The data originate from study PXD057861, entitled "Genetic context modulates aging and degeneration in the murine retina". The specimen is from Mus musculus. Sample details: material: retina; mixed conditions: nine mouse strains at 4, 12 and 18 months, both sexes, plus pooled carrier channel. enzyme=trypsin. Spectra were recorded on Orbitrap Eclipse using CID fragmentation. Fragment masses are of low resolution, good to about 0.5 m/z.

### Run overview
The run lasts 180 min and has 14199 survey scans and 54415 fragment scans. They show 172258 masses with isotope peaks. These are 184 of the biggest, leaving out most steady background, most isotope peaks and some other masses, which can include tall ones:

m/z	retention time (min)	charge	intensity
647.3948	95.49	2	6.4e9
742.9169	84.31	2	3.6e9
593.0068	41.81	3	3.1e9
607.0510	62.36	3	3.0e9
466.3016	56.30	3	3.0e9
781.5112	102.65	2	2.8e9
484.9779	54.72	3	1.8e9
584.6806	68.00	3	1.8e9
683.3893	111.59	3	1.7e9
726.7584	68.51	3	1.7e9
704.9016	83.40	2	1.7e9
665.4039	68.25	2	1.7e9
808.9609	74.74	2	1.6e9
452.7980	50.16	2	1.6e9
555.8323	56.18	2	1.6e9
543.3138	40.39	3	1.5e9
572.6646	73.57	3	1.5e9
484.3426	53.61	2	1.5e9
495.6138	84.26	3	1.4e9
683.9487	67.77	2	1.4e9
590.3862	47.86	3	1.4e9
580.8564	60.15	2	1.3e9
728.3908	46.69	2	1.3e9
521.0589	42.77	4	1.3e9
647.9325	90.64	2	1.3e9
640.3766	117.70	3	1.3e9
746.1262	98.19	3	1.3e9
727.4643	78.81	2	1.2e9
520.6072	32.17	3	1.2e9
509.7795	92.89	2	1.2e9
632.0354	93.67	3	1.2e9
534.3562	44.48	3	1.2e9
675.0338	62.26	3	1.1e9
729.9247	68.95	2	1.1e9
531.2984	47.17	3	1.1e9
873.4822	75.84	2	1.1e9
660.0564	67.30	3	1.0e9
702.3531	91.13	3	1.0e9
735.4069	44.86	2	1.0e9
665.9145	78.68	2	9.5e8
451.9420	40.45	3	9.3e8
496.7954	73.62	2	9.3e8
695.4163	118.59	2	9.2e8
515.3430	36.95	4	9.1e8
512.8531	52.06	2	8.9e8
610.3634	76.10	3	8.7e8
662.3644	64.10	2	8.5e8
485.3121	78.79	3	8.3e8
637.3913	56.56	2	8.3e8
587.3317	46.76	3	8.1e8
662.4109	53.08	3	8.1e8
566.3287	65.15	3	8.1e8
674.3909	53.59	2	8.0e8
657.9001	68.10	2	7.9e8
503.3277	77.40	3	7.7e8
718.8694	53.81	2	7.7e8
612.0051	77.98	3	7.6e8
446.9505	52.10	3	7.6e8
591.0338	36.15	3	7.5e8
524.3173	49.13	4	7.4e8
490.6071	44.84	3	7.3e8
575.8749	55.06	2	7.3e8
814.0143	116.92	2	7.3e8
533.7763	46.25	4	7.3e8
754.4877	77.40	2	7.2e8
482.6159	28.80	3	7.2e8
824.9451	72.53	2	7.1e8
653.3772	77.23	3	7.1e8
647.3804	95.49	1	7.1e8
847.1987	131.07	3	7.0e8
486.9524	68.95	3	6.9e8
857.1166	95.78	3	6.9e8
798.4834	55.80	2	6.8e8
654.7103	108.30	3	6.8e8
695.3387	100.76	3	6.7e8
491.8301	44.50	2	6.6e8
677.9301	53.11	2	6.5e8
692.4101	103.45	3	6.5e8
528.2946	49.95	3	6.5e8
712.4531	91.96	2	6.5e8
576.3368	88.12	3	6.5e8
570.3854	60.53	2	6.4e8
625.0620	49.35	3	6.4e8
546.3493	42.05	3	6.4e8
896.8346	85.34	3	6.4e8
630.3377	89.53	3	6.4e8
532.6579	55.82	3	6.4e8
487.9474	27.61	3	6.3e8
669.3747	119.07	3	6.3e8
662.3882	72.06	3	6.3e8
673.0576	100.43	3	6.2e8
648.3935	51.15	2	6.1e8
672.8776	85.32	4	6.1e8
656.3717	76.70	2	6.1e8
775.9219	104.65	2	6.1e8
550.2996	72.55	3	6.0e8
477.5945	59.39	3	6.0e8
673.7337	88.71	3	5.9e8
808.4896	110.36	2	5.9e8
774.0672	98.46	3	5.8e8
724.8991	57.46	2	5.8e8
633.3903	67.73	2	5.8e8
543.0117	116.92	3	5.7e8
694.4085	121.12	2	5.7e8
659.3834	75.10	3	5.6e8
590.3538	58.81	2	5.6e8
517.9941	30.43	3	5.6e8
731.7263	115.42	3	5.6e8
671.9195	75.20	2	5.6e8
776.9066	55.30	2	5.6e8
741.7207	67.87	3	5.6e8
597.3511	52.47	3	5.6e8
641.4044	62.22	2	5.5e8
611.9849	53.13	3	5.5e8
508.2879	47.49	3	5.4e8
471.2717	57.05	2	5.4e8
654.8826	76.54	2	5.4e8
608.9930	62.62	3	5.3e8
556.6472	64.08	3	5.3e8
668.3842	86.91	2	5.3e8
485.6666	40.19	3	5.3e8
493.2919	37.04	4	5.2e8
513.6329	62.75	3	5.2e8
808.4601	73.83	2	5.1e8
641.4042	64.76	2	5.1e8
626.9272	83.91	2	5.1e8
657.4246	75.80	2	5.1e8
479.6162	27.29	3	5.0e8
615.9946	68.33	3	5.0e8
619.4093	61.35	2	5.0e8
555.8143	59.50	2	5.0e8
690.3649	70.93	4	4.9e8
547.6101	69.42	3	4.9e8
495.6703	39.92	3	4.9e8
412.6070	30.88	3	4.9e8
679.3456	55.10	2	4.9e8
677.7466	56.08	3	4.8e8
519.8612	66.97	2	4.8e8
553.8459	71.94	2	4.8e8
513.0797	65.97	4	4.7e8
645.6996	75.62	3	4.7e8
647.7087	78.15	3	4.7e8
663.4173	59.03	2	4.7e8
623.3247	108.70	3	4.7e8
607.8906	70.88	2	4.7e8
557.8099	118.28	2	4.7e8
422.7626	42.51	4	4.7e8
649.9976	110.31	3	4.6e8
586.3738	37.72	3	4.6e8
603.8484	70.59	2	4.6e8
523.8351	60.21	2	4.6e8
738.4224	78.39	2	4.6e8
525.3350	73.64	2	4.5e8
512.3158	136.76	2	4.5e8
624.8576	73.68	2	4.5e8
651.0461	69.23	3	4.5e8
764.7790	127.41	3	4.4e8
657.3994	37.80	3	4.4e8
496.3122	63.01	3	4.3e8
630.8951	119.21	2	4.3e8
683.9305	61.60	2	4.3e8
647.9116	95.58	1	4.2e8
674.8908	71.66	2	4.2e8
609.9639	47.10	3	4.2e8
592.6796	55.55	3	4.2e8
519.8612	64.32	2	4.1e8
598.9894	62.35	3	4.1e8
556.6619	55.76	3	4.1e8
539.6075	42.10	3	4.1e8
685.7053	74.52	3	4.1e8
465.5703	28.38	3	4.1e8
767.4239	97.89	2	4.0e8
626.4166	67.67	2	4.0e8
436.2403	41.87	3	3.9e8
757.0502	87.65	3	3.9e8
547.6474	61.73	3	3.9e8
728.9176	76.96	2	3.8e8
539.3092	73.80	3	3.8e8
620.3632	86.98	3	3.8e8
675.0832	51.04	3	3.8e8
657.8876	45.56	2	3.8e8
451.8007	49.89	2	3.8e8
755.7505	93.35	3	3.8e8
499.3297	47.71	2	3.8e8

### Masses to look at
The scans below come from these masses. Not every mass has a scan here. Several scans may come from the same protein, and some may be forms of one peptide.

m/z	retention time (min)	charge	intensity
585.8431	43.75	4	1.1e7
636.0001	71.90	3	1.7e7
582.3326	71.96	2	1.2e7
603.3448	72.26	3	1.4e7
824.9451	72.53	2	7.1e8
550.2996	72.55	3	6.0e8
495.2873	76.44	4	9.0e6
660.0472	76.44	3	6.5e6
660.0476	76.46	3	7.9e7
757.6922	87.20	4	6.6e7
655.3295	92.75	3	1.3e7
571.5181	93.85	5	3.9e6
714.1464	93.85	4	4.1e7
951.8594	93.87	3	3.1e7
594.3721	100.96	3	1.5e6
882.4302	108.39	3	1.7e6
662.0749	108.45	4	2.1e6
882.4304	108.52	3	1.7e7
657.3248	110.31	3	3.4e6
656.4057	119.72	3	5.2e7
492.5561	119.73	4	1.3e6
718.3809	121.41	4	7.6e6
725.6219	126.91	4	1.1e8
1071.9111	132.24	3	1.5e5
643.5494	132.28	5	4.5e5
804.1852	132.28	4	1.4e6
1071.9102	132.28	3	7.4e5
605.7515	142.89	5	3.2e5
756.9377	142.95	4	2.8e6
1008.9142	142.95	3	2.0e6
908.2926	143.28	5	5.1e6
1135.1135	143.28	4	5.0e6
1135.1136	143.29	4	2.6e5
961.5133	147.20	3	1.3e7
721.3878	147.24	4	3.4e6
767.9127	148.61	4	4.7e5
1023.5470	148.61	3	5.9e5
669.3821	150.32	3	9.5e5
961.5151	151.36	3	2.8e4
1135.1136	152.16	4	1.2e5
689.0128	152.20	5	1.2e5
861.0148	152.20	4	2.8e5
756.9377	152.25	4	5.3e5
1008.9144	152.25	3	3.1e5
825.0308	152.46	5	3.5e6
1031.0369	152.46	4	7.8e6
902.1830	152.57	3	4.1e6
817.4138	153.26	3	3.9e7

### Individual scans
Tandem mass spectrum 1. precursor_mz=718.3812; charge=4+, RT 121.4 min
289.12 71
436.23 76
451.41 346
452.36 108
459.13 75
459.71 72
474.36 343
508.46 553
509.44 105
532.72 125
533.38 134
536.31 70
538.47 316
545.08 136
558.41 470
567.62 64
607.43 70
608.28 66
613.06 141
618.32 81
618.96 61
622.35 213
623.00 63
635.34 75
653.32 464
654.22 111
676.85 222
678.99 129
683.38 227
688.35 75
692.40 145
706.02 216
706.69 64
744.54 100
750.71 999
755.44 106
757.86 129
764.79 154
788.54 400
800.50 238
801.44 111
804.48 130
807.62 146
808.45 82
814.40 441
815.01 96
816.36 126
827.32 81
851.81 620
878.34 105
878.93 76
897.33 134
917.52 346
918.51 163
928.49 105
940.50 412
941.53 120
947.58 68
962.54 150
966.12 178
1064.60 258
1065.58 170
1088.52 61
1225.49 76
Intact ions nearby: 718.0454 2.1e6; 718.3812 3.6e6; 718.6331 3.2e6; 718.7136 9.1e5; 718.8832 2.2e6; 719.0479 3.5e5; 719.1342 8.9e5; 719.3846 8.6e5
Assignment: [TMTpro]-FPDYLPC[Carbamidomethyl]SVMLQPAPQDVGK[TMTpro] (prob. 99%)
Protein: S-arrestin (Sag, P20443)
Ions assigned:
508.46 y2
558.41 y8^2+
814.40 b11^2+
940.50 b5
451.41 y1
917.52 y14^2+
474.36 y6^2+
622.35 y9^2+
966.12 y15^2+
962.54 b14^2+
678.99 y10^2+
757.86 b10^2+
941.53 b5 isotope
509.44 y2 isotope
744.54 y11^2+
827.32 b4
607.43 y3
947.58 y6

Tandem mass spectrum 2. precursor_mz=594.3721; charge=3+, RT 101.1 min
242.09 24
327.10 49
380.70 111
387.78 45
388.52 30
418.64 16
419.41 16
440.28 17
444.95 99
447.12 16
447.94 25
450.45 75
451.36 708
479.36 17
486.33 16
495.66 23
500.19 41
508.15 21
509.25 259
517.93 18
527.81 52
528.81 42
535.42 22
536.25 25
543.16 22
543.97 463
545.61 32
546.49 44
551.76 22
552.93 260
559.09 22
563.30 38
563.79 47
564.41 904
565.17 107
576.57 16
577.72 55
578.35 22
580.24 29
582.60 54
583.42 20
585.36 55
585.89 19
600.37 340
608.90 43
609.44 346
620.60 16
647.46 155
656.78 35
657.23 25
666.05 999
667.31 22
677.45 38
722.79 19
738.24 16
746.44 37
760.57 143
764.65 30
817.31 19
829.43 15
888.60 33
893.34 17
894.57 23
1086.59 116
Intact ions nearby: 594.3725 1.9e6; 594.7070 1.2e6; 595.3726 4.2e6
Assignment: [TMTpro]-LTQLQESLLK[TMTpro] (prob. 99%)
Protein: S-arrestin (Sag, P20443)
Ions assigned:
666.05 b9^2+
564.41 y2
451.36 y1
543.97 b7-18^2+
609.44 b8^2+
600.37 b8-18^2+
552.93 b7^2+
509.25 b6^2+
647.46 b3
760.57 b4
1086.59 b7-18
380.70 b4^2+
444.95 b5^2+
546.49 y2-18
677.45 y3
888.60 b5
764.65 y4

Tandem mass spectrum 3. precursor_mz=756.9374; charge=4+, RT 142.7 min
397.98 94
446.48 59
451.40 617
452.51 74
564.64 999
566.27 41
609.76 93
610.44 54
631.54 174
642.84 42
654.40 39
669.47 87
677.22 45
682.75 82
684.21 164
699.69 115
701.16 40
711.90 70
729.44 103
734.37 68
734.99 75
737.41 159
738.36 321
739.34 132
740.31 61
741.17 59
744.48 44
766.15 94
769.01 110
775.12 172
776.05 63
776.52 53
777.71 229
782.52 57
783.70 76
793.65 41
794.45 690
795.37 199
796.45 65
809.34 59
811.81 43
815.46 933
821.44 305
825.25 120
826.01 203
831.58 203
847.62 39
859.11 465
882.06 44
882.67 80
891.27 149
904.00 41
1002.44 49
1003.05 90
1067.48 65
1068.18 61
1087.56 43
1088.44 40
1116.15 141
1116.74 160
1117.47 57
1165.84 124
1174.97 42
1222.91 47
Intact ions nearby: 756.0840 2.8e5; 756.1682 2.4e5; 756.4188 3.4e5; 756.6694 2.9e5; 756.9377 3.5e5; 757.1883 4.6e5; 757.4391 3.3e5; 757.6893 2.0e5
Assignment: [TMTpro]-VQVYPPVGAM[Oxidation]SVLTQLQESLLK[TMTpro] (prob. 90%)
Protein: S-arrestin (Sag, P20443)
Ions assigned:
564.64 y2
794.45 b4
451.40 y1
831.58 b13^2+
795.37 b4 isotope
631.54 b3
775.12 b12^2+
1116.15 y18^2+
1165.84 b19-18^2+
766.15 b12-18^2+
397.98 b4^2+
1003.05 b16^2+
682.75 y9^2+
452.51 y1 isotope
776.52 b4-18
882.06 b14^2+

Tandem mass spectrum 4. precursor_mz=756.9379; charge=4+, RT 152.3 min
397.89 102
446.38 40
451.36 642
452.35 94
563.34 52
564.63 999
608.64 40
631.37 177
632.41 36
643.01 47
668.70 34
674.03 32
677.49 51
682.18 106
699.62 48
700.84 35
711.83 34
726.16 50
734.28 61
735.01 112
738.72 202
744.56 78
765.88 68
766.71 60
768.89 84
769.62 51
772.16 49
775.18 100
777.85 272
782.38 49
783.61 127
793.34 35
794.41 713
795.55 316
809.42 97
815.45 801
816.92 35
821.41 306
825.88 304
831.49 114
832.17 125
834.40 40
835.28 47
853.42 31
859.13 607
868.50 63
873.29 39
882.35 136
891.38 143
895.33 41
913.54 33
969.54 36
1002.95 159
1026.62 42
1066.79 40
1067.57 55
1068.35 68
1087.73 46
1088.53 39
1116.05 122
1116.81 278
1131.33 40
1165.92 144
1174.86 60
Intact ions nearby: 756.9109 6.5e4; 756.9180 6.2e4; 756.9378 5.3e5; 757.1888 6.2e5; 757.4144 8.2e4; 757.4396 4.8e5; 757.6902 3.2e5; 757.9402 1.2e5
The same precursor as scan 3, but 10 min later. Shared peaks include that scan's b4^2+, b12^2+, b13^2+, b14^2+, b16^2+, y1, y2 and y18^2+.
Assignment: [TMTpro]-VQVYPPVGAM[Oxidation]SVLTQLQESLLK[TMTpro] (prob. 90%)
Protein: S-arrestin (Sag, P20443)
Ions assigned:
564.63 y2
794.41 b4
451.36 y1
795.55 b4 isotope
631.37 b3
1002.95 b16^2+
891.38 b5
882.35 b14^2+
832.17 y12^2+
1116.05 y18^2+
831.49 b13^2+
682.18 b10^2+ or y9^2+
397.89 b4^2+
775.18 b12^2+
452.35 y1 isotope
1067.57 y17^2+
677.49 y3
1087.73 b7
969.54 y15^2+
632.41 b3 isotope

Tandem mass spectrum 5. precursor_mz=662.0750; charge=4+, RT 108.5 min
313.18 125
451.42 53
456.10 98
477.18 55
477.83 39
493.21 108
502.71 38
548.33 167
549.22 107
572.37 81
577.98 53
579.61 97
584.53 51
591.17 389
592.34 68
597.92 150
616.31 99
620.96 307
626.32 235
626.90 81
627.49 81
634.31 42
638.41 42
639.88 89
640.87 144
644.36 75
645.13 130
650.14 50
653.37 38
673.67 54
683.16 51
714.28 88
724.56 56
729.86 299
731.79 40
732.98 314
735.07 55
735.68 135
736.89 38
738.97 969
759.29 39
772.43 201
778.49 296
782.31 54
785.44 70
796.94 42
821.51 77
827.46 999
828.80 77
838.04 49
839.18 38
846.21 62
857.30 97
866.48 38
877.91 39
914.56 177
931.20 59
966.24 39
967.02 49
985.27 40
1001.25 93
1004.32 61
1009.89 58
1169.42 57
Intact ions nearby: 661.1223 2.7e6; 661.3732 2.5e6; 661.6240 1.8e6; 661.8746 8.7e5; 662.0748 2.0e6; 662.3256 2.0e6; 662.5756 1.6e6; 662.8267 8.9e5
Assignment: [TMTpro]-VQHAPPEMGPQPSAEASWQFF (prob. 90%)
Protein: S-arrestin (Sag, P20443)
Ions assigned:
738.97 b11^2+
729.86 b11-18^2+
778.49 b12-18^2+
626.32 b9^2+
914.56 y7
597.92 b8^2+
313.18 y2
1001.25 b17-18^2+
714.28 y5
785.44 y6
931.20 b15^2+
1169.42 y10
866.48 b14^2+

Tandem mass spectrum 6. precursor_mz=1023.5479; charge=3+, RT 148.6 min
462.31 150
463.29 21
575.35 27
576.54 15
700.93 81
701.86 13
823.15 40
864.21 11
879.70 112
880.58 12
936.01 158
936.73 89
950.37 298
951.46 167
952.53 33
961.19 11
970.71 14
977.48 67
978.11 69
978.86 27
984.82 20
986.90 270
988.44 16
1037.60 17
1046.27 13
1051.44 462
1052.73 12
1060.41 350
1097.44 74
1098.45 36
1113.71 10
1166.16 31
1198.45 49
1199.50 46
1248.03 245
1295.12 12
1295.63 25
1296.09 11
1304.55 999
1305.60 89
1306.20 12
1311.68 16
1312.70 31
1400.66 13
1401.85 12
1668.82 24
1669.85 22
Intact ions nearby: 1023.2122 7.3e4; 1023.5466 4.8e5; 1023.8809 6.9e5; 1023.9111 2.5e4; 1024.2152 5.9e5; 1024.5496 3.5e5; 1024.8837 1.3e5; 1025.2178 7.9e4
Assignment: [TMTpro]-K[TMTpro]LGDNTYPFLLTFPDYLPC[Carbamidomethyl]SV (prob. 90%)
Protein: S-arrestin (Sag, P20443)
Ions assigned:
1304.55 b17^2+
1051.44 b13-18^2+ or b13-17^2+
1060.41 b13^2+
950.37 y8
986.90 b12^2+
1248.03 b16^2+
951.46 y8 isotope
936.01 b11^2+
462.31 y4
879.70 b10^2+
700.93 b7^2+
1097.44 y9
977.48 b12-18^2+
1198.45 y10
1199.50 y10 isotope
823.15 b9^2+
1098.45 y9 isotope
1166.16 b15^2+
575.35 y5
1668.82 y14
1669.85 y14 isotope
463.29 y4 isotope
1311.68 y11

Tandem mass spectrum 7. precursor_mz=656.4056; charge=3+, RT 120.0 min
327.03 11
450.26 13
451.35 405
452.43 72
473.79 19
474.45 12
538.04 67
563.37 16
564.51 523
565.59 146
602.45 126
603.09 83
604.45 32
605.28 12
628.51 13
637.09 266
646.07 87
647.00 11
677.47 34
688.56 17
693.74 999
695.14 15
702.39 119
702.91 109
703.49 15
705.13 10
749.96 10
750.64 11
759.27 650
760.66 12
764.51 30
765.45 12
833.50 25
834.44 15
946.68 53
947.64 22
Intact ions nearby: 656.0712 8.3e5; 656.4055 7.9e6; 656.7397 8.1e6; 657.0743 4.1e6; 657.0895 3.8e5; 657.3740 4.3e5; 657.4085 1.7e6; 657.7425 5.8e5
Against scan 2, this peptide measures about 186.10 Da heavier. The peaks in common include scan 2's y1, y2, y3 and y4. Moved by the same mass, divided by the ion's charge: scan 2's b3 to 833.50 (b5 here), b4 to 946.68 (b6 here), b5^2+ to 538.04 (b7^2+ here), b6^2+ to 602.45 (b8^2+ here), b7^2+ to 646.07 (b9^2+ here).
Assignment: [TMTpro]-SVLTQLQESLLK[TMTpro] (prob. 99%)
Protein: S-arrestin (Sag, P20443)
Ions assigned:
693.74 b10-18^2+
759.27 b11^2+
564.51 y2
451.35 y1
637.09 b9-18^2+
565.59 y2 isotope
602.45 b8^2+
702.39 b10^2+
646.07 b9^2+
452.43 y1 isotope
538.04 b7^2+
946.68 b6
677.47 y3
604.45 b3
764.51 y4
833.50 b5
947.64 b6 isotope
834.44 b5 isotope
765.45 y4 isotope
605.28 b3 isotope

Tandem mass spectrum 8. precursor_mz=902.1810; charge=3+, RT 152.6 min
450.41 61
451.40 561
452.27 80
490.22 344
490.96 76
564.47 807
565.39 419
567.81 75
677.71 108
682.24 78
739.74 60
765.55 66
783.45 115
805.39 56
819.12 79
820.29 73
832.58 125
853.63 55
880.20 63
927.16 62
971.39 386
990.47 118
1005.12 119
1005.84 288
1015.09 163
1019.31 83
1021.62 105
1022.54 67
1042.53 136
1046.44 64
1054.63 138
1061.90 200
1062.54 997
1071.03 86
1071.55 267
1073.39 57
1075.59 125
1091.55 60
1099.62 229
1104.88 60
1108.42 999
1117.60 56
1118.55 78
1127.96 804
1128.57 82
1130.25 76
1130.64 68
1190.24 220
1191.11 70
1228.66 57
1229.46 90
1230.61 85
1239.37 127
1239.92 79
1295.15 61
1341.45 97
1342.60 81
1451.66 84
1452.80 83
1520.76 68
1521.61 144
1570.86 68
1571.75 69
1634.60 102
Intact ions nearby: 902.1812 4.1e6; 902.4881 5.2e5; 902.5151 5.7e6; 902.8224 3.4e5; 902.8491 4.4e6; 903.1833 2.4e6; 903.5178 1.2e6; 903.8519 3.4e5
Against scan 7, this peptide measures about 737.33 Da heavier. Recurring here: scan 7's y1 and y2. Moved by the same mass, divided by the ion's charge: scan 7's b5 to 1570.86 (b15 here), b8^2+ to 971.39 (b18^2+ here), b11^2+ to 1127.96 (b21^2+ here).
Assignment: VQVYPPVGAMSVLTQLQESLLK[TMTpro] (prob. 99%)
Protein: S-arrestin (Sag, P20443)
Ions assigned:
1108.42 y18^2+
1062.54 b20-18^2+
564.47 y2
1127.96 b21^2+
451.40 y1
971.39 b18^2+
490.22 b4
1071.55 b20^2+
1099.62 y18-17^2+ or y18-18^2+
1042.53 b10
1239.37 y20^2+
783.45 b7
1021.62 y6
452.27 y1 isotope
1118.55 b21-18^2+
567.81 y7^2+
1571.75 b15 isotope
1570.86 b15
1022.54 y6 isotope
1228.66 b12
1117.60 y7-17

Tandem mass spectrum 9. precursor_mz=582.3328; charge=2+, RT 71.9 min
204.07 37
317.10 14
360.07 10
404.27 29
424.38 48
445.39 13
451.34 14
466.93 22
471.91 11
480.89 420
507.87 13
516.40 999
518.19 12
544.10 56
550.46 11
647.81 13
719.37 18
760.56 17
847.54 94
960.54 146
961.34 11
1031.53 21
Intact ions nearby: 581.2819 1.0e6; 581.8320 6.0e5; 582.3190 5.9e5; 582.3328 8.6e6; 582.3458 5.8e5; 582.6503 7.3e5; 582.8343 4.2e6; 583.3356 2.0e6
Assignment: [TMTpro]-VSVEQIAN (prob. 90%)
Protein: S-arrestin (Sag, P20443)
Ions assigned:
960.54 b6
847.54 b5
204.07 y2
404.27 b1
1031.53 b7
719.37 b4
961.34 b6 isotope

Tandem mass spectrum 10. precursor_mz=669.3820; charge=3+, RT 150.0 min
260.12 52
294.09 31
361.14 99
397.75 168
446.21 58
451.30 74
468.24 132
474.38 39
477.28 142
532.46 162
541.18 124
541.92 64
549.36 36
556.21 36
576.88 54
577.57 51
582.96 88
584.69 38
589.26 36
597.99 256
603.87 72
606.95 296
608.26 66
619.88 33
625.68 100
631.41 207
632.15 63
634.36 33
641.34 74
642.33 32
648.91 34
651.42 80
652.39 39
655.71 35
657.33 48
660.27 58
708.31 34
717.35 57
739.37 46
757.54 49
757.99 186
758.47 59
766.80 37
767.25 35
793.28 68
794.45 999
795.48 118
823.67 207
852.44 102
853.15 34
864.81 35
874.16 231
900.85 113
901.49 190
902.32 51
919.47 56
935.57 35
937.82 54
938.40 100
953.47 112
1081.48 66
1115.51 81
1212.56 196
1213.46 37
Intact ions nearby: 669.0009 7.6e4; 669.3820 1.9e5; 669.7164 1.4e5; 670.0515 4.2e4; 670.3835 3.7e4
Against scan 3, this peptide measures about 1018.60 Da lighter. Recurring here: scan 3's b3, b4 and b4^2+.
Assignment: [TMTpro]-VQVYPPVGAMSVLTQL (prob. 99%)
Protein: S-arrestin (Sag, P20443)
Ions assigned:
794.45 b4
874.16 b14^2+
823.67 b13^2+
631.41 b3
1212.56 y12
757.99 b12-18^2+
397.75 b4^2+
795.48 b4 isotope
938.40 b15^2+
361.14 y3
1115.51 y11
608.26 b9^2+
660.27 y6
717.35 b11^2+
919.47 y9
260.12 y2
474.38 y4
1213.46 y12 isotope
708.31 b11-18^2+

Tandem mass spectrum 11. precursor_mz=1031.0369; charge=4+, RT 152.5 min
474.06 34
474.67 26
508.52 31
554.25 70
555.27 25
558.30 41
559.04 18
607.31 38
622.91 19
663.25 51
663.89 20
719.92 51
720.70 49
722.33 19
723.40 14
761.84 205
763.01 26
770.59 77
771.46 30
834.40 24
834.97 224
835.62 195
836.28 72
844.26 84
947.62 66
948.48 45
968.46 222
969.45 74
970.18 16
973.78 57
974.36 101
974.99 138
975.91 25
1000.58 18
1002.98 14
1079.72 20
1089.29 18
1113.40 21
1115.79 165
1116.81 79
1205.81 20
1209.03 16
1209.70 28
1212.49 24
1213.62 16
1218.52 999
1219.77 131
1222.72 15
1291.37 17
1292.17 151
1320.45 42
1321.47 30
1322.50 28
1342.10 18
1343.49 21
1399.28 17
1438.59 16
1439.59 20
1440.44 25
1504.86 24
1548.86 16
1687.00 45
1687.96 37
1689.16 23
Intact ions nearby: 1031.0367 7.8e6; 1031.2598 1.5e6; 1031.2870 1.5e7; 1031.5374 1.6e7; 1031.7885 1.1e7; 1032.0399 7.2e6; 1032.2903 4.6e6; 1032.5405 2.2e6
Relative to scan 1, this peptide measures about 1250.62 Da heavier. The peaks in common include that scan's y2, y6 and y8^2+.
Assignment: [TMTpro]-LGDNTYPFLLTFPDYLPC[Carbamidomethyl]SVM[Oxidation]LQPAPQDVGK[TMTpro] (prob. 90%)
Protein: S-arrestin (Sag, P20443)
Ions assigned:
1218.52 y19^2+
968.46 b6
1115.79 y8
974.36 y15^2+
844.26 b12^2+
1116.81 y8 isotope
969.45 b6 isotope
947.62 y6
1687.00 b12
948.48 y6 isotope
558.30 y8^2+
1687.96 b12 isotope
508.52 y2
1212.49 b8
1213.62 b8 isotope

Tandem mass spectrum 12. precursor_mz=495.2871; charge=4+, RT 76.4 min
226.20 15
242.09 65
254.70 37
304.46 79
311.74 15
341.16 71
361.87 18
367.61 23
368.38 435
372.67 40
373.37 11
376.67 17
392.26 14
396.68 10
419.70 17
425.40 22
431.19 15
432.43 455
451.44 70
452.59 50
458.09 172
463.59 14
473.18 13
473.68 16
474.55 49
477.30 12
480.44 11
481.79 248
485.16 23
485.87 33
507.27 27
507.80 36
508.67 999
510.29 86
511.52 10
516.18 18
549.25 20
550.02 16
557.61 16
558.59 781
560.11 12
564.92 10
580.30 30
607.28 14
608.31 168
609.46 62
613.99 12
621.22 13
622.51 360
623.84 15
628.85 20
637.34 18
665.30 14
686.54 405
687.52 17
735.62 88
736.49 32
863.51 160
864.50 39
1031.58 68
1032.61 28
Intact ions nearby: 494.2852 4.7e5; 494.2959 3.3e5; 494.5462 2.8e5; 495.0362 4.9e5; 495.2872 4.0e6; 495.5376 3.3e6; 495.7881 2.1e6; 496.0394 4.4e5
Compared with scan 1, the neutral mass is about 892.38 Da lighter. Shared peaks include that scan's y1, y2, y6^2+ and y8^2+. Moved by the same mass, divided by the ion's charge: scan 1's b11^2+ to 368.38 (b4^2+ here).
Assignment: [TMTpro]-SVMLQPAPQDVGK[TMTpro] (prob. 99%)
Protein: S-arrestin (Sag, P20443)
Ions assigned:
508.67 y2
558.59 y8^2+
432.43 b5^2+
368.38 b4^2+
686.54 b10^2+
622.51 b3 or y9^2+
863.51 b5
735.62 b4
510.29 y7^2+
304.46 y3^2+
451.44 y1
1031.58 b7
474.55 y6^2+
864.50 b5 isotope
254.70 y2^2+
736.49 b4 isotope
1032.61 b7 isotope

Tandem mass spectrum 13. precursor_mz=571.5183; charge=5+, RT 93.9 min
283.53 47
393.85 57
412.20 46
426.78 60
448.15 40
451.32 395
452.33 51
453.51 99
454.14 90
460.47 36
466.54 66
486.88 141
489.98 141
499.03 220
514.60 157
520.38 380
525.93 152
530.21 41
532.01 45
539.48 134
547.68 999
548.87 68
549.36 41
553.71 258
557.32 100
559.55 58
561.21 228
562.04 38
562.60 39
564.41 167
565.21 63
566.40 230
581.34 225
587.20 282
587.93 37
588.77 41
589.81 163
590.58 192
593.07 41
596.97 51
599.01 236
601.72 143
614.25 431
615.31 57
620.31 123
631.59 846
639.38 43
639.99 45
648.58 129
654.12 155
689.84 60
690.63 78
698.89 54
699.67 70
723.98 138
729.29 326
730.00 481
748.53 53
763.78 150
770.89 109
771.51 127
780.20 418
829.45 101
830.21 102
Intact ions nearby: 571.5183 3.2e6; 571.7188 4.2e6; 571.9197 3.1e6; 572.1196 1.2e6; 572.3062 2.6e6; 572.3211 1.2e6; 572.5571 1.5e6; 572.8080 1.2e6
Assignment: [TMTpro]-IYFHGEPIPVTVTVTNNTDK[TMTpro] (prob. 99%)
Protein: S-arrestin (Sag, P20443)
Ions assigned:
631.59 b8^2+
780.20 b11^2+
451.32 y1
729.29 b10^2+
599.01 y8^2+
566.40 y2
581.34 b2
499.03 y6^2+
648.58 y9^2+
829.45 b12^2+
698.89 y10^2+
748.53 y11^2+
452.33 y1 isotope
549.36 y2-17

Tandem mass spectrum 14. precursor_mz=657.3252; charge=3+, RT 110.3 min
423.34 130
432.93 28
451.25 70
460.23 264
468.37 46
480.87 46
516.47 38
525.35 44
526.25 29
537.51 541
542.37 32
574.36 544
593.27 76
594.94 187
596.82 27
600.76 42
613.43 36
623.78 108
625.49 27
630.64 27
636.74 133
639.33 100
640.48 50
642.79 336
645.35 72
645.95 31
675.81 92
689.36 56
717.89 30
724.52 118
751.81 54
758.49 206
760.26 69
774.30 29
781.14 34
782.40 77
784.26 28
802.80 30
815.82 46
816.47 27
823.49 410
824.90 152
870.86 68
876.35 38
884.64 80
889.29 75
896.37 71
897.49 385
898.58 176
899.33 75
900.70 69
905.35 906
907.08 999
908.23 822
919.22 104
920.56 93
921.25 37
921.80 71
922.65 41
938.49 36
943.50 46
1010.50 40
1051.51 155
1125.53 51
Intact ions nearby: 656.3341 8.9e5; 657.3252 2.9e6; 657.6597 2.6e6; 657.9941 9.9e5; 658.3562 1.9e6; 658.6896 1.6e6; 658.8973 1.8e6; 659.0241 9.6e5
Assignment: [TMTpro]-YGQEDIDVMGLTFR and a sodium ion in place of a proton (+21.982 Da), position not fixed by the fragments (prob. 90%)
Protein: S-arrestin (Sag, P20443)
Ions assigned:
574.36 b7^2+
537.51 y9^2+
823.49 y7
897.49 b5
594.94 y10^2+
824.90 b12^2+
423.34 y3
724.52 y6
623.78 b8^2+
782.40 b4
593.27 y5
480.87 y8^2+
468.37 b1
525.35 b2
1010.50 b6
625.49 a3

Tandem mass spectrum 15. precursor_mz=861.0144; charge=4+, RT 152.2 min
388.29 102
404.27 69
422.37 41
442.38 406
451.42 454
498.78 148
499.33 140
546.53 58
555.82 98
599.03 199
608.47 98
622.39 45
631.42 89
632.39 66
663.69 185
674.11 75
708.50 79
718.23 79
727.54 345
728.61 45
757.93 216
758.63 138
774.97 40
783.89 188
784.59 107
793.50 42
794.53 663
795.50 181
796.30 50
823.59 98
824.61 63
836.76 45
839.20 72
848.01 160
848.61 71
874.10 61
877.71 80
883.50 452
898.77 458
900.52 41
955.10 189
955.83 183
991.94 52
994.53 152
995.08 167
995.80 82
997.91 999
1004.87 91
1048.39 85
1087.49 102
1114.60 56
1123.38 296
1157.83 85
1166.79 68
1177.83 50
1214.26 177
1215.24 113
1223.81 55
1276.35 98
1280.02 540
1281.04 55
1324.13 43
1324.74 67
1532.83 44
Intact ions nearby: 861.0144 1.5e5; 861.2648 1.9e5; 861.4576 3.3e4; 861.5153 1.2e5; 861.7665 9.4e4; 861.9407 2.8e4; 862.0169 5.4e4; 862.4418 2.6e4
Against scan 10, this peptide measures about 1434.90 Da heavier. The peaks in common include scan 10's b3, b4, b9^2+, b13^2+ and b14^2+.
Assignment: [TMTpro]-VQVYPPVGAMSVLTQLQESLLK[TMTpro]K[TMTpro] (prob. 99%)
Protein: S-arrestin (Sag, P20443)
Ions assigned:
794.53 b4
1280.02 b21^2+
898.77 y10^2+
451.42 y1
883.50 y2
442.38 y2^2+
727.54 y7^2+
1123.38 b18^2+
757.93 b12-18^2+
599.03 y5^2+
955.10 y11^2+
783.89 y8^2+
663.69 y6^2+
795.50 b4 isotope
1214.26 b20-18^2+
848.01 y9^2+
994.53 b16^2+
498.78 y3^2+
1087.49 b7
608.47 b9^2+
823.59 b13^2+
1004.87 y12^2+
631.42 b3
1157.83 b19-18^2+
1048.39 y13^2+
995.80 y12-18^2+
708.50 b11-18^2+
404.27 b1
1166.79 b19^2+
874.10 b14^2+
1177.83 y16^2+
1532.83 b12
1324.13 y19^2+

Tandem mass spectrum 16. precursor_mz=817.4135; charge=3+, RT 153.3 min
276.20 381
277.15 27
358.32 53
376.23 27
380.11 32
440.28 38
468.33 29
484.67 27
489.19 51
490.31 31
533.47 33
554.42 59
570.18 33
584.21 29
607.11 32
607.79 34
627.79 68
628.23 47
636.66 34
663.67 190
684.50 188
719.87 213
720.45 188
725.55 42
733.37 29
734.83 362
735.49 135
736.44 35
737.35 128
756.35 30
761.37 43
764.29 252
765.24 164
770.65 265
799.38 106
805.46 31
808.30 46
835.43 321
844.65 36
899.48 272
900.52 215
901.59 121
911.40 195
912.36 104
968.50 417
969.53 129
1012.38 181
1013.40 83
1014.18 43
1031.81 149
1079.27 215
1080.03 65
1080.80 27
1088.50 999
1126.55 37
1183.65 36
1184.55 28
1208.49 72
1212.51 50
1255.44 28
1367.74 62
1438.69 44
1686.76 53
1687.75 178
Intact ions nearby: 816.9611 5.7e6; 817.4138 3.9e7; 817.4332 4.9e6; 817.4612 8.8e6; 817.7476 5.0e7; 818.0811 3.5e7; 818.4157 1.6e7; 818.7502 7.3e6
Against scan 11, the neutral mass is about 1670.90 Da lighter. Shared peaks include scan 11's b6, b8 and b12.
Assignment: [TMTpro]-LGDNTYPFLLTFPDYLPC[Carbamidomethyl] (prob. 90%)
Protein: S-arrestin (Sag, P20443)
Ions assigned:
1088.50 b16^2+
968.50 b6
276.20 y2
835.43 b12-18^2+
770.65 b11^2+
764.29 y6
1079.27 b16-18^2+
719.87 b10^2+
911.40 y7
663.67 b9^2+
684.50 y11-18^2+
1012.38 y8
1031.81 b15^2+
969.53 b6 isotope
912.36 y7 isotope
1013.40 y8 isotope
1367.74 y11-18
1686.76 b12
1212.51 b8
1438.69 b10
761.37 b11-18^2+
805.46 b5

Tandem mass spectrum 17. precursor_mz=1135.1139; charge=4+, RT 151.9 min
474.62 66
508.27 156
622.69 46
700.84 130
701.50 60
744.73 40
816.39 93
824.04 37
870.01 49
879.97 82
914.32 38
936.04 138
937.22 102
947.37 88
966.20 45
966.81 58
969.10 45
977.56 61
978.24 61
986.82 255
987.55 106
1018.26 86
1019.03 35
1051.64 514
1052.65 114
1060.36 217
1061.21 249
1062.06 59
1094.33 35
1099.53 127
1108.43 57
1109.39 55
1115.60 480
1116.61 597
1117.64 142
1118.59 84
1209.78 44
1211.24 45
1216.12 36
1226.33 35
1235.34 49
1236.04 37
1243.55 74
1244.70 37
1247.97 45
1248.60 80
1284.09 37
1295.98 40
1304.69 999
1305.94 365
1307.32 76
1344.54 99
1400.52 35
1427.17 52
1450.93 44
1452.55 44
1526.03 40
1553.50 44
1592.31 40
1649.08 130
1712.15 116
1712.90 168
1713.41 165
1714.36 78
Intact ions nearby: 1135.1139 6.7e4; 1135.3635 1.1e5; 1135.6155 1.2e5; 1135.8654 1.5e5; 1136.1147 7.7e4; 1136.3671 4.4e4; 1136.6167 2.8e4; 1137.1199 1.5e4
Against scan 6, the neutral mass is about 1468.80 Da heavier. Recurring here: that scan's b7^2+, b10^2+, b11^2+, b12^2+, b13^2+ and b17^2+.
Assignment: [TMTpro]-K[TMTpro]LGDNTYPFLLTFPDYLPC[Carbamidomethyl]SVMLQPAPQDVGK[TMTpro] (prob. 90%)
Protein: S-arrestin (Sag, P20443)
Ions assigned:
1304.69 b17^2+
1115.60 y8
986.82 b12^2+
1060.36 b13^2+
508.27 y2
936.04 b11^2+
700.84 b7^2+
1712.15 b24^2+
947.37 y6
1018.26 y7
879.97 b10^2+
1243.55 y9
1526.03 b21^2+
1244.70 y9 isotope
1400.52 b7

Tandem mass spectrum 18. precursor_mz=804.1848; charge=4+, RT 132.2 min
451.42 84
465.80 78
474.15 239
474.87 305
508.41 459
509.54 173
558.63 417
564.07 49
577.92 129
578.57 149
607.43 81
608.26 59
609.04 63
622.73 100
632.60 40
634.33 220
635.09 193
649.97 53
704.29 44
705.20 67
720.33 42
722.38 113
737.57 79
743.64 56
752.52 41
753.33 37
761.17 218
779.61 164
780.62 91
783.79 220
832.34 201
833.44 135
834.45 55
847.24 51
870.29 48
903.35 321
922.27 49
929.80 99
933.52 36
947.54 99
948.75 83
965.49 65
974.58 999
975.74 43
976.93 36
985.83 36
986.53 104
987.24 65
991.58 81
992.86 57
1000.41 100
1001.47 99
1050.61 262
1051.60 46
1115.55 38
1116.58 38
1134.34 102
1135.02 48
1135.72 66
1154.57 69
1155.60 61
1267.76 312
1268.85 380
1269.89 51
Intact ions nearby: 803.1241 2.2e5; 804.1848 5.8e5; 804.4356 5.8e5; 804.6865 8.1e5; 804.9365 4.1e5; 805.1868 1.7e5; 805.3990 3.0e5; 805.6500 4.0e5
Compared with scan 11, the neutral mass is about 907.41 Da lighter. Shared peaks include scan 11's y2, y6, y8 and y8^2+. Shifted by that mass: scan 11's b12 to 779.61 (b4 here).
Assignment: [TMTpro]-LLTFPDYLPC[Carbamidomethyl]SVM[Oxidation]LQPAPQDVGK[TMTpro] (prob. 95%)
Protein: S-arrestin (Sag, P20443)
Ions assigned:
508.41 y2
558.63 y8^2+
1267.76 b8
509.54 y2 isotope
779.61 b4
577.92 b7^2+
722.38 y4
1134.34 b17^2+
929.80 b13^2+
947.54 y6
780.62 b4 isotope
451.42 y1
991.58 b6
607.43 y3
1154.57 b7
1155.60 b7 isotope
752.52 y11^2+
632.60 b3
1115.55 y8

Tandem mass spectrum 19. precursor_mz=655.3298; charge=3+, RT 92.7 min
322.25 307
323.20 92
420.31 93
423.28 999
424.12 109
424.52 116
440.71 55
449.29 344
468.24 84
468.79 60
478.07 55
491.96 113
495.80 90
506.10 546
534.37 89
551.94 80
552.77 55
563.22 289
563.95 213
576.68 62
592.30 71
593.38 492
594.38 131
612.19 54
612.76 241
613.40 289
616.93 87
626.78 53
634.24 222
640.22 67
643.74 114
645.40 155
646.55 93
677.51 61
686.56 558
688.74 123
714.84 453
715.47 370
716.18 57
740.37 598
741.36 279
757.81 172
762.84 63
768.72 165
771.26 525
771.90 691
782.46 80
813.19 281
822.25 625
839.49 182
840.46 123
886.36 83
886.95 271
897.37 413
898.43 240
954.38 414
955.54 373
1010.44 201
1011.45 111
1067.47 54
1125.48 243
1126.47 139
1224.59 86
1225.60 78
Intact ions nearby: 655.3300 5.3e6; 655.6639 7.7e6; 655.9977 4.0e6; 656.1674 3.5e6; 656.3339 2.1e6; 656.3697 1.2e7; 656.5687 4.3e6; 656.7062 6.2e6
Compared with scan 14, this peptide measures about 5.99 Da lighter. Shared peaks include scan 14's b1, b4, b5, b6, y3 and y5. Moved by the same mass, divided by the ion's charge: scan 14's b12^2+ to 822.25, y8^2+ to 478.07, y9^2+ to 534.37.
Assignment: [TMTpro]-YGQEDIDVM[Oxidation]GLTFR (prob. 99%)
Protein: S-arrestin (Sag, P20443)
Ions assigned:
423.28 y3
822.25 b12^2+
740.37 y6
686.56 b9^2+
771.26 b11^2+
593.38 y5
714.84 b10^2+
954.38 y8
897.37 b5
322.25 y2
563.22 b7^2+
741.36 y6 isotope
1125.48 b7
612.76 b8^2+
898.43 b5 isotope
1010.44 b6
839.49 y7
1126.47 b7 isotope
594.38 y5 isotope
840.46 y7 isotope
1011.45 b6 isotope
424.12 y3 isotope
420.31 y7^2+
534.37 y9^2+
1224.59 b8
468.24 b1
782.46 b4
1225.60 b8 isotope
677.51 b9-18^2+
468.79 y8-18^2+
478.07 y8^2+
1067.47 y9

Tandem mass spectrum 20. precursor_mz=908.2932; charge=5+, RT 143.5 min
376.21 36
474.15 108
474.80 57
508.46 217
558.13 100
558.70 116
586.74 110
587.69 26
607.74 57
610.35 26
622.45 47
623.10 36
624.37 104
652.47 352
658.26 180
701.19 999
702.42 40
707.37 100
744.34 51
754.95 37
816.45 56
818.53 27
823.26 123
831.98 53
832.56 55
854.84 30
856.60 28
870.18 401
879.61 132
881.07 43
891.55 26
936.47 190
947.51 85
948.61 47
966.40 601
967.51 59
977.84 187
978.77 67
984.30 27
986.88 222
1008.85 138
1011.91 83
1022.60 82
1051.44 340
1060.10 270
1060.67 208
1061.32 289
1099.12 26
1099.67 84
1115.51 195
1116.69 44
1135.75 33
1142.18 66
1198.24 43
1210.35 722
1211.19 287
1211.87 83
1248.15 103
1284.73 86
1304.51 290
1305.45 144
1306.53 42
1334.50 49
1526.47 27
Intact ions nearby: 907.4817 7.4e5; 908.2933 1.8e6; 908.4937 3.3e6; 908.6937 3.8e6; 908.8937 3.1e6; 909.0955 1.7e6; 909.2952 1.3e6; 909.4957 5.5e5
The same neutral mass as scan 17, at another charge, but 8 min earlier. The peaks in common include that scan's b7^2+, b11^2+, b12^2+, b13^2+, b17^2+, y2, y6 and y8.
Assignment: [TMTpro]-K[TMTpro]LGDNTYPFLLTFPDYLPC[Carbamidomethyl]SVMLQPAPQDVGK[TMTpro] (prob. 90%)
Protein: S-arrestin (Sag, P20443)
Ions assigned:
701.19 b7^2+
1210.35 y19^2+
966.40 y15^2+
1304.51 b17^2+
1060.10 b13^2+
986.88 b12^2+
508.46 y2
1115.51 y8
936.47 b11^2+
879.61 a3 or b10^2+
823.26 b9^2+
1248.15 b16^2+
947.51 y6
1022.60 b4 or y16^2+
744.34 y11^2+
1334.50 y21^2+
948.61 y6 isotope
622.45 y9^2+
1116.69 y8 isotope

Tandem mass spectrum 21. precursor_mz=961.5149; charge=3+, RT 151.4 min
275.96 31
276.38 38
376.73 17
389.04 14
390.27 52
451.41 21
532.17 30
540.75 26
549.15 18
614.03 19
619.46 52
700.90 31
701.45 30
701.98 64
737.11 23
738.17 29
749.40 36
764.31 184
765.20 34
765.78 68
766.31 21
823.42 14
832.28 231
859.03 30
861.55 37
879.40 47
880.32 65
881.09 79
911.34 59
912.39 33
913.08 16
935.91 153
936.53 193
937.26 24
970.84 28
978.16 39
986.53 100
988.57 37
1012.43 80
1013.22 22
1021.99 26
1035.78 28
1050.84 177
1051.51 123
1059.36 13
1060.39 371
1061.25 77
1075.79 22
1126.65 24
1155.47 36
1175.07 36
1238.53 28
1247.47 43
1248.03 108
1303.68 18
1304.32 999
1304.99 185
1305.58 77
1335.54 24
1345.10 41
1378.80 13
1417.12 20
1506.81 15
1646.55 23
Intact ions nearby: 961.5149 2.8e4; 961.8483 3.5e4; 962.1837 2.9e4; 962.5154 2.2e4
Against scan 6, the neutral mass is about 186.10 Da lighter. Recurring here: scan 6's b7^2+, b12^2+, b13^2+, b16^2+ and b17^2+. Moved by the same mass: that scan's y4 to 275.96 (y2 here), y8 to 764.31 (y6 here), y9 to 911.34 (y7 here), y10 to 1012.43 (y8 here).
Assignment: [TMTpro]-K[TMTpro]LGDNTYPFLLTFPDYLPC[Carbamidomethyl] (prob. 99%)
Protein: S-arrestin (Sag, P20443)
Ions assigned:
1304.32 b17^2+
1060.39 b13^2+
936.53 b11^2+
764.31 y6
1051.51 b13-18^2+ or b13-17^2+
1248.03 b16^2+
986.53 b12^2+
1012.43 y8
911.34 y7
619.46 b6^2+
749.40 b8^2+
765.20 y6 isotope
912.39 y7 isotope
700.90 b7^2+
275.96 y2
1238.53 y10

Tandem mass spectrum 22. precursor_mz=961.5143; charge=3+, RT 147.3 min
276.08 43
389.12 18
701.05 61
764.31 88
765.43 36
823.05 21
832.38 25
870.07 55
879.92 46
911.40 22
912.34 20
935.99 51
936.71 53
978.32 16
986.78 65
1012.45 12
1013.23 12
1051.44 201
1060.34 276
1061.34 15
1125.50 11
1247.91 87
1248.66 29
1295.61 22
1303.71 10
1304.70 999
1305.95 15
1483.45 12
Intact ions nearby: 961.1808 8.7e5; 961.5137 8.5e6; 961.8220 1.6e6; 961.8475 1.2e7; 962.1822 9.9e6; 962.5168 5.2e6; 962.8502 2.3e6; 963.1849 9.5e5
Same precursor as scan 21, but 4 min earlier. Recurring here: scan 21's b12^2+, b13^2+, b16^2+, b17^2+, y2, y6, y7 and y8.
Assignment: [TMTpro]-K[TMTpro]LGDNTYPFLLTFPDYLPC[Carbamidomethyl] (prob. 90%)
Protein: S-arrestin (Sag, P20443)
Ions assigned:
1304.70 b17^2+
1060.34 b13^2+
1051.44 b13-18^2+ or b13-17^2+
764.31 y6
1247.91 b16^2+
986.78 b12^2+
701.05 b7^2+
935.99 b11^2+
879.92 b10^2+
276.08 y2
765.43 y6 isotope
911.40 y7
823.05 b9^2+
389.12 y3
1012.45 y8
1125.50 y9

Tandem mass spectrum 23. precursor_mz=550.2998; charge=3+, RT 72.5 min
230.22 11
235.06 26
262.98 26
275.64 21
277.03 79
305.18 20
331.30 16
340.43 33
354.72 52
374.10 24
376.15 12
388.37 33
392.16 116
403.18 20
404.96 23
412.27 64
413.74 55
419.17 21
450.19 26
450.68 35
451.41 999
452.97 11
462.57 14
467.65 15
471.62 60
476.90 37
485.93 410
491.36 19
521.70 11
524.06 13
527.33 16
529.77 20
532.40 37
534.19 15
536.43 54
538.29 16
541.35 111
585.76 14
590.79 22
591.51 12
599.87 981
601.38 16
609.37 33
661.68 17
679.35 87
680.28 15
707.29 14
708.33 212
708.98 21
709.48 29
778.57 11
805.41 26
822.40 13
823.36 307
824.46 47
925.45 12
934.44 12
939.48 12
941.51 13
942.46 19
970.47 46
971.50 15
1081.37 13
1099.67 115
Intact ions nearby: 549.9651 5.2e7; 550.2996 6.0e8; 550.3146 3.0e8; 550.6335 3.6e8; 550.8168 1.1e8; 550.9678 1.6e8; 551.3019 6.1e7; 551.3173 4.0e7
Assignment: [TMTpro]-SC[Carbamidomethyl]GVDFEVK[TMTpro] (prob. 99%)
Protein: S-arrestin (Sag, P20443)
Ions assigned:
451.41 y1
599.87 b8^2+
485.93 b6^2+
823.36 b5
708.33 b4
392.16 b1
1099.67 b7
541.35 b7-18^2+
679.35 y3
412.27 b5^2+
413.74 y4^2+
354.72 b4^2+
824.46 b5 isotope
970.47 b6
476.90 b6-18^2+
532.40 y2-18
609.37 b3
340.43 y3^2+
805.41 b5-18
590.79 b8-18^2+
275.64 y2^2+
403.18 b5-18^2+
971.50 b6 isotope
680.28 y3 isotope

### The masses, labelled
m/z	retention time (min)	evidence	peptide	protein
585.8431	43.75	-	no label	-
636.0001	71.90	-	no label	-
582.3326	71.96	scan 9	[TMTpro]-VSVEQIAN	Sag
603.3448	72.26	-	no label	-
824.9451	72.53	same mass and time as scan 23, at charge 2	[TMTpro]-SC[Carbamidomethyl]GVDFEVK[TMTpro]	Sag
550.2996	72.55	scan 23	[TMTpro]-SC[Carbamidomethyl]GVDFEVK[TMTpro]	Sag
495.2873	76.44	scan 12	[TMTpro]-SVMLQPAPQDVGK[TMTpro]	Sag
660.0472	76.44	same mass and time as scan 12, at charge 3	[TMTpro]-SVMLQPAPQDVGK[TMTpro]	Sag
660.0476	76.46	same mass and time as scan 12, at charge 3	[TMTpro]-SVMLQPAPQDVGK[TMTpro]	Sag
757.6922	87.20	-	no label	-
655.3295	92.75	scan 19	[TMTpro]-YGQEDIDVM[Oxidation]GLTFR	Sag
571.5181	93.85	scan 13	[TMTpro]-IYFHGEPIPVTVTVTNNTDK[TMTpro]	Sag
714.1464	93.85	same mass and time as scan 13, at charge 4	[TMTpro]-IYFHGEPIPVTVTVTNNTDK[TMTpro]	Sag
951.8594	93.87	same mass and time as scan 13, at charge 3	[TMTpro]-IYFHGEPIPVTVTVTNNTDK[TMTpro]	Sag
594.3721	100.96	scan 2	[TMTpro]-LTQLQESLLK[TMTpro]	Sag
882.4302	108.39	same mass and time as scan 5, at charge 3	[TMTpro]-VQHAPPEMGPQPSAEASWQFF	Sag
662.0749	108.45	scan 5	[TMTpro]-VQHAPPEMGPQPSAEASWQFF	Sag
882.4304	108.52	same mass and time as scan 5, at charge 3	[TMTpro]-VQHAPPEMGPQPSAEASWQFF	Sag
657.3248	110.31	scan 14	[TMTpro]-YGQEDIDVMGLTFR with a sodium ion in place of a proton (+21.982 Da); the site is not settled	Sag
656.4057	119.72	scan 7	[TMTpro]-SVLTQLQESLLK[TMTpro]	Sag
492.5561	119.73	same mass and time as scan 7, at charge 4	[TMTpro]-SVLTQLQESLLK[TMTpro]	Sag
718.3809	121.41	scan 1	[TMTpro]-FPDYLPC[Carbamidomethyl]SVMLQPAPQDVGK[TMTpro]	Sag
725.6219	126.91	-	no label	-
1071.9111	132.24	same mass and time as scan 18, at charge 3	[TMTpro]-LLTFPDYLPC[Carbamidomethyl]SVM[Oxidation]LQPAPQDVGK[TMTpro]	Sag
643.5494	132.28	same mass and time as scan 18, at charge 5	[TMTpro]-LLTFPDYLPC[Carbamidomethyl]SVM[Oxidation]LQPAPQDVGK[TMTpro]	Sag
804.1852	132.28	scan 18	[TMTpro]-LLTFPDYLPC[Carbamidomethyl]SVM[Oxidation]LQPAPQDVGK[TMTpro]	Sag
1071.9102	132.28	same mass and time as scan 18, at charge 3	[TMTpro]-LLTFPDYLPC[Carbamidomethyl]SVM[Oxidation]LQPAPQDVGK[TMTpro]	Sag
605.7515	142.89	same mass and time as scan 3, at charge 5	[TMTpro]-VQVYPPVGAM[Oxidation]SVLTQLQESLLK[TMTpro]	Sag
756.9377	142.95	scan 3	[TMTpro]-VQVYPPVGAM[Oxidation]SVLTQLQESLLK[TMTpro]	Sag
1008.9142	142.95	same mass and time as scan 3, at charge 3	[TMTpro]-VQVYPPVGAM[Oxidation]SVLTQLQESLLK[TMTpro]	Sag
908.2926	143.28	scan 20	[TMTpro]-K[TMTpro]LGDNTYPFLLTFPDYLPC[Carbamidomethyl]SVMLQPAPQDVGK[TMTpro]	Sag
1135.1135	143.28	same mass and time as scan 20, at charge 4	[TMTpro]-K[TMTpro]LGDNTYPFLLTFPDYLPC[Carbamidomethyl]SVMLQPAPQDVGK[TMTpro]	Sag
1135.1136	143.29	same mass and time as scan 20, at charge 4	[TMTpro]-K[TMTpro]LGDNTYPFLLTFPDYLPC[Carbamidomethyl]SVMLQPAPQDVGK[TMTpro]	Sag
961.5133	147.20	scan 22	[TMTpro]-K[TMTpro]LGDNTYPFLLTFPDYLPC[Carbamidomethyl]	Sag
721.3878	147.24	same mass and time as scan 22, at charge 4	[TMTpro]-K[TMTpro]LGDNTYPFLLTFPDYLPC[Carbamidomethyl]	Sag
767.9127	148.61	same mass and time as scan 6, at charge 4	[TMTpro]-K[TMTpro]LGDNTYPFLLTFPDYLPC[Carbamidomethyl]SV	Sag
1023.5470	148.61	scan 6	[TMTpro]-K[TMTpro]LGDNTYPFLLTFPDYLPC[Carbamidomethyl]SV	Sag
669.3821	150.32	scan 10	[TMTpro]-VQVYPPVGAMSVLTQL	Sag
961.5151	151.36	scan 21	[TMTpro]-K[TMTpro]LGDNTYPFLLTFPDYLPC[Carbamidomethyl]	Sag
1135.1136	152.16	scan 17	[TMTpro]-K[TMTpro]LGDNTYPFLLTFPDYLPC[Carbamidomethyl]SVMLQPAPQDVGK[TMTpro]	Sag
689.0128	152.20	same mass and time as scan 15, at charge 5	[TMTpro]-VQVYPPVGAMSVLTQLQESLLK[TMTpro]K[TMTpro]	Sag
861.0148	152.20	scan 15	[TMTpro]-VQVYPPVGAMSVLTQLQESLLK[TMTpro]K[TMTpro]	Sag
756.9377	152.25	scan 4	[TMTpro]-VQVYPPVGAM[Oxidation]SVLTQLQESLLK[TMTpro]	Sag
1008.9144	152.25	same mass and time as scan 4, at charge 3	[TMTpro]-VQVYPPVGAM[Oxidation]SVLTQLQESLLK[TMTpro]	Sag
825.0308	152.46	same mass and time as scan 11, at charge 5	[TMTpro]-LGDNTYPFLLTFPDYLPC[Carbamidomethyl]SVM[Oxidation]LQPAPQDVGK[TMTpro]	Sag
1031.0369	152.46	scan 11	[TMTpro]-LGDNTYPFLLTFPDYLPC[Carbamidomethyl]SVM[Oxidation]LQPAPQDVGK[TMTpro]	Sag
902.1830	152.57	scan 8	VQVYPPVGAMSVLTQLQESLLK[TMTpro]	Sag
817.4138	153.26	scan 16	[TMTpro]-LGDNTYPFLLTFPDYLPC[Carbamidomethyl]	Sag

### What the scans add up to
- Scans 1, 2, 3, 4, 5, 6, 7, 8, 9, 10, 11, 12, 13, 14, 15, 16, 17, 18, 19, 20, 21, 22 and 23: 18 peptides of S-arrestin (Sag, P20443). These scans cover residues 68-81, 89-151, 178-198, 214-233 and 240-247 of its 403 residues.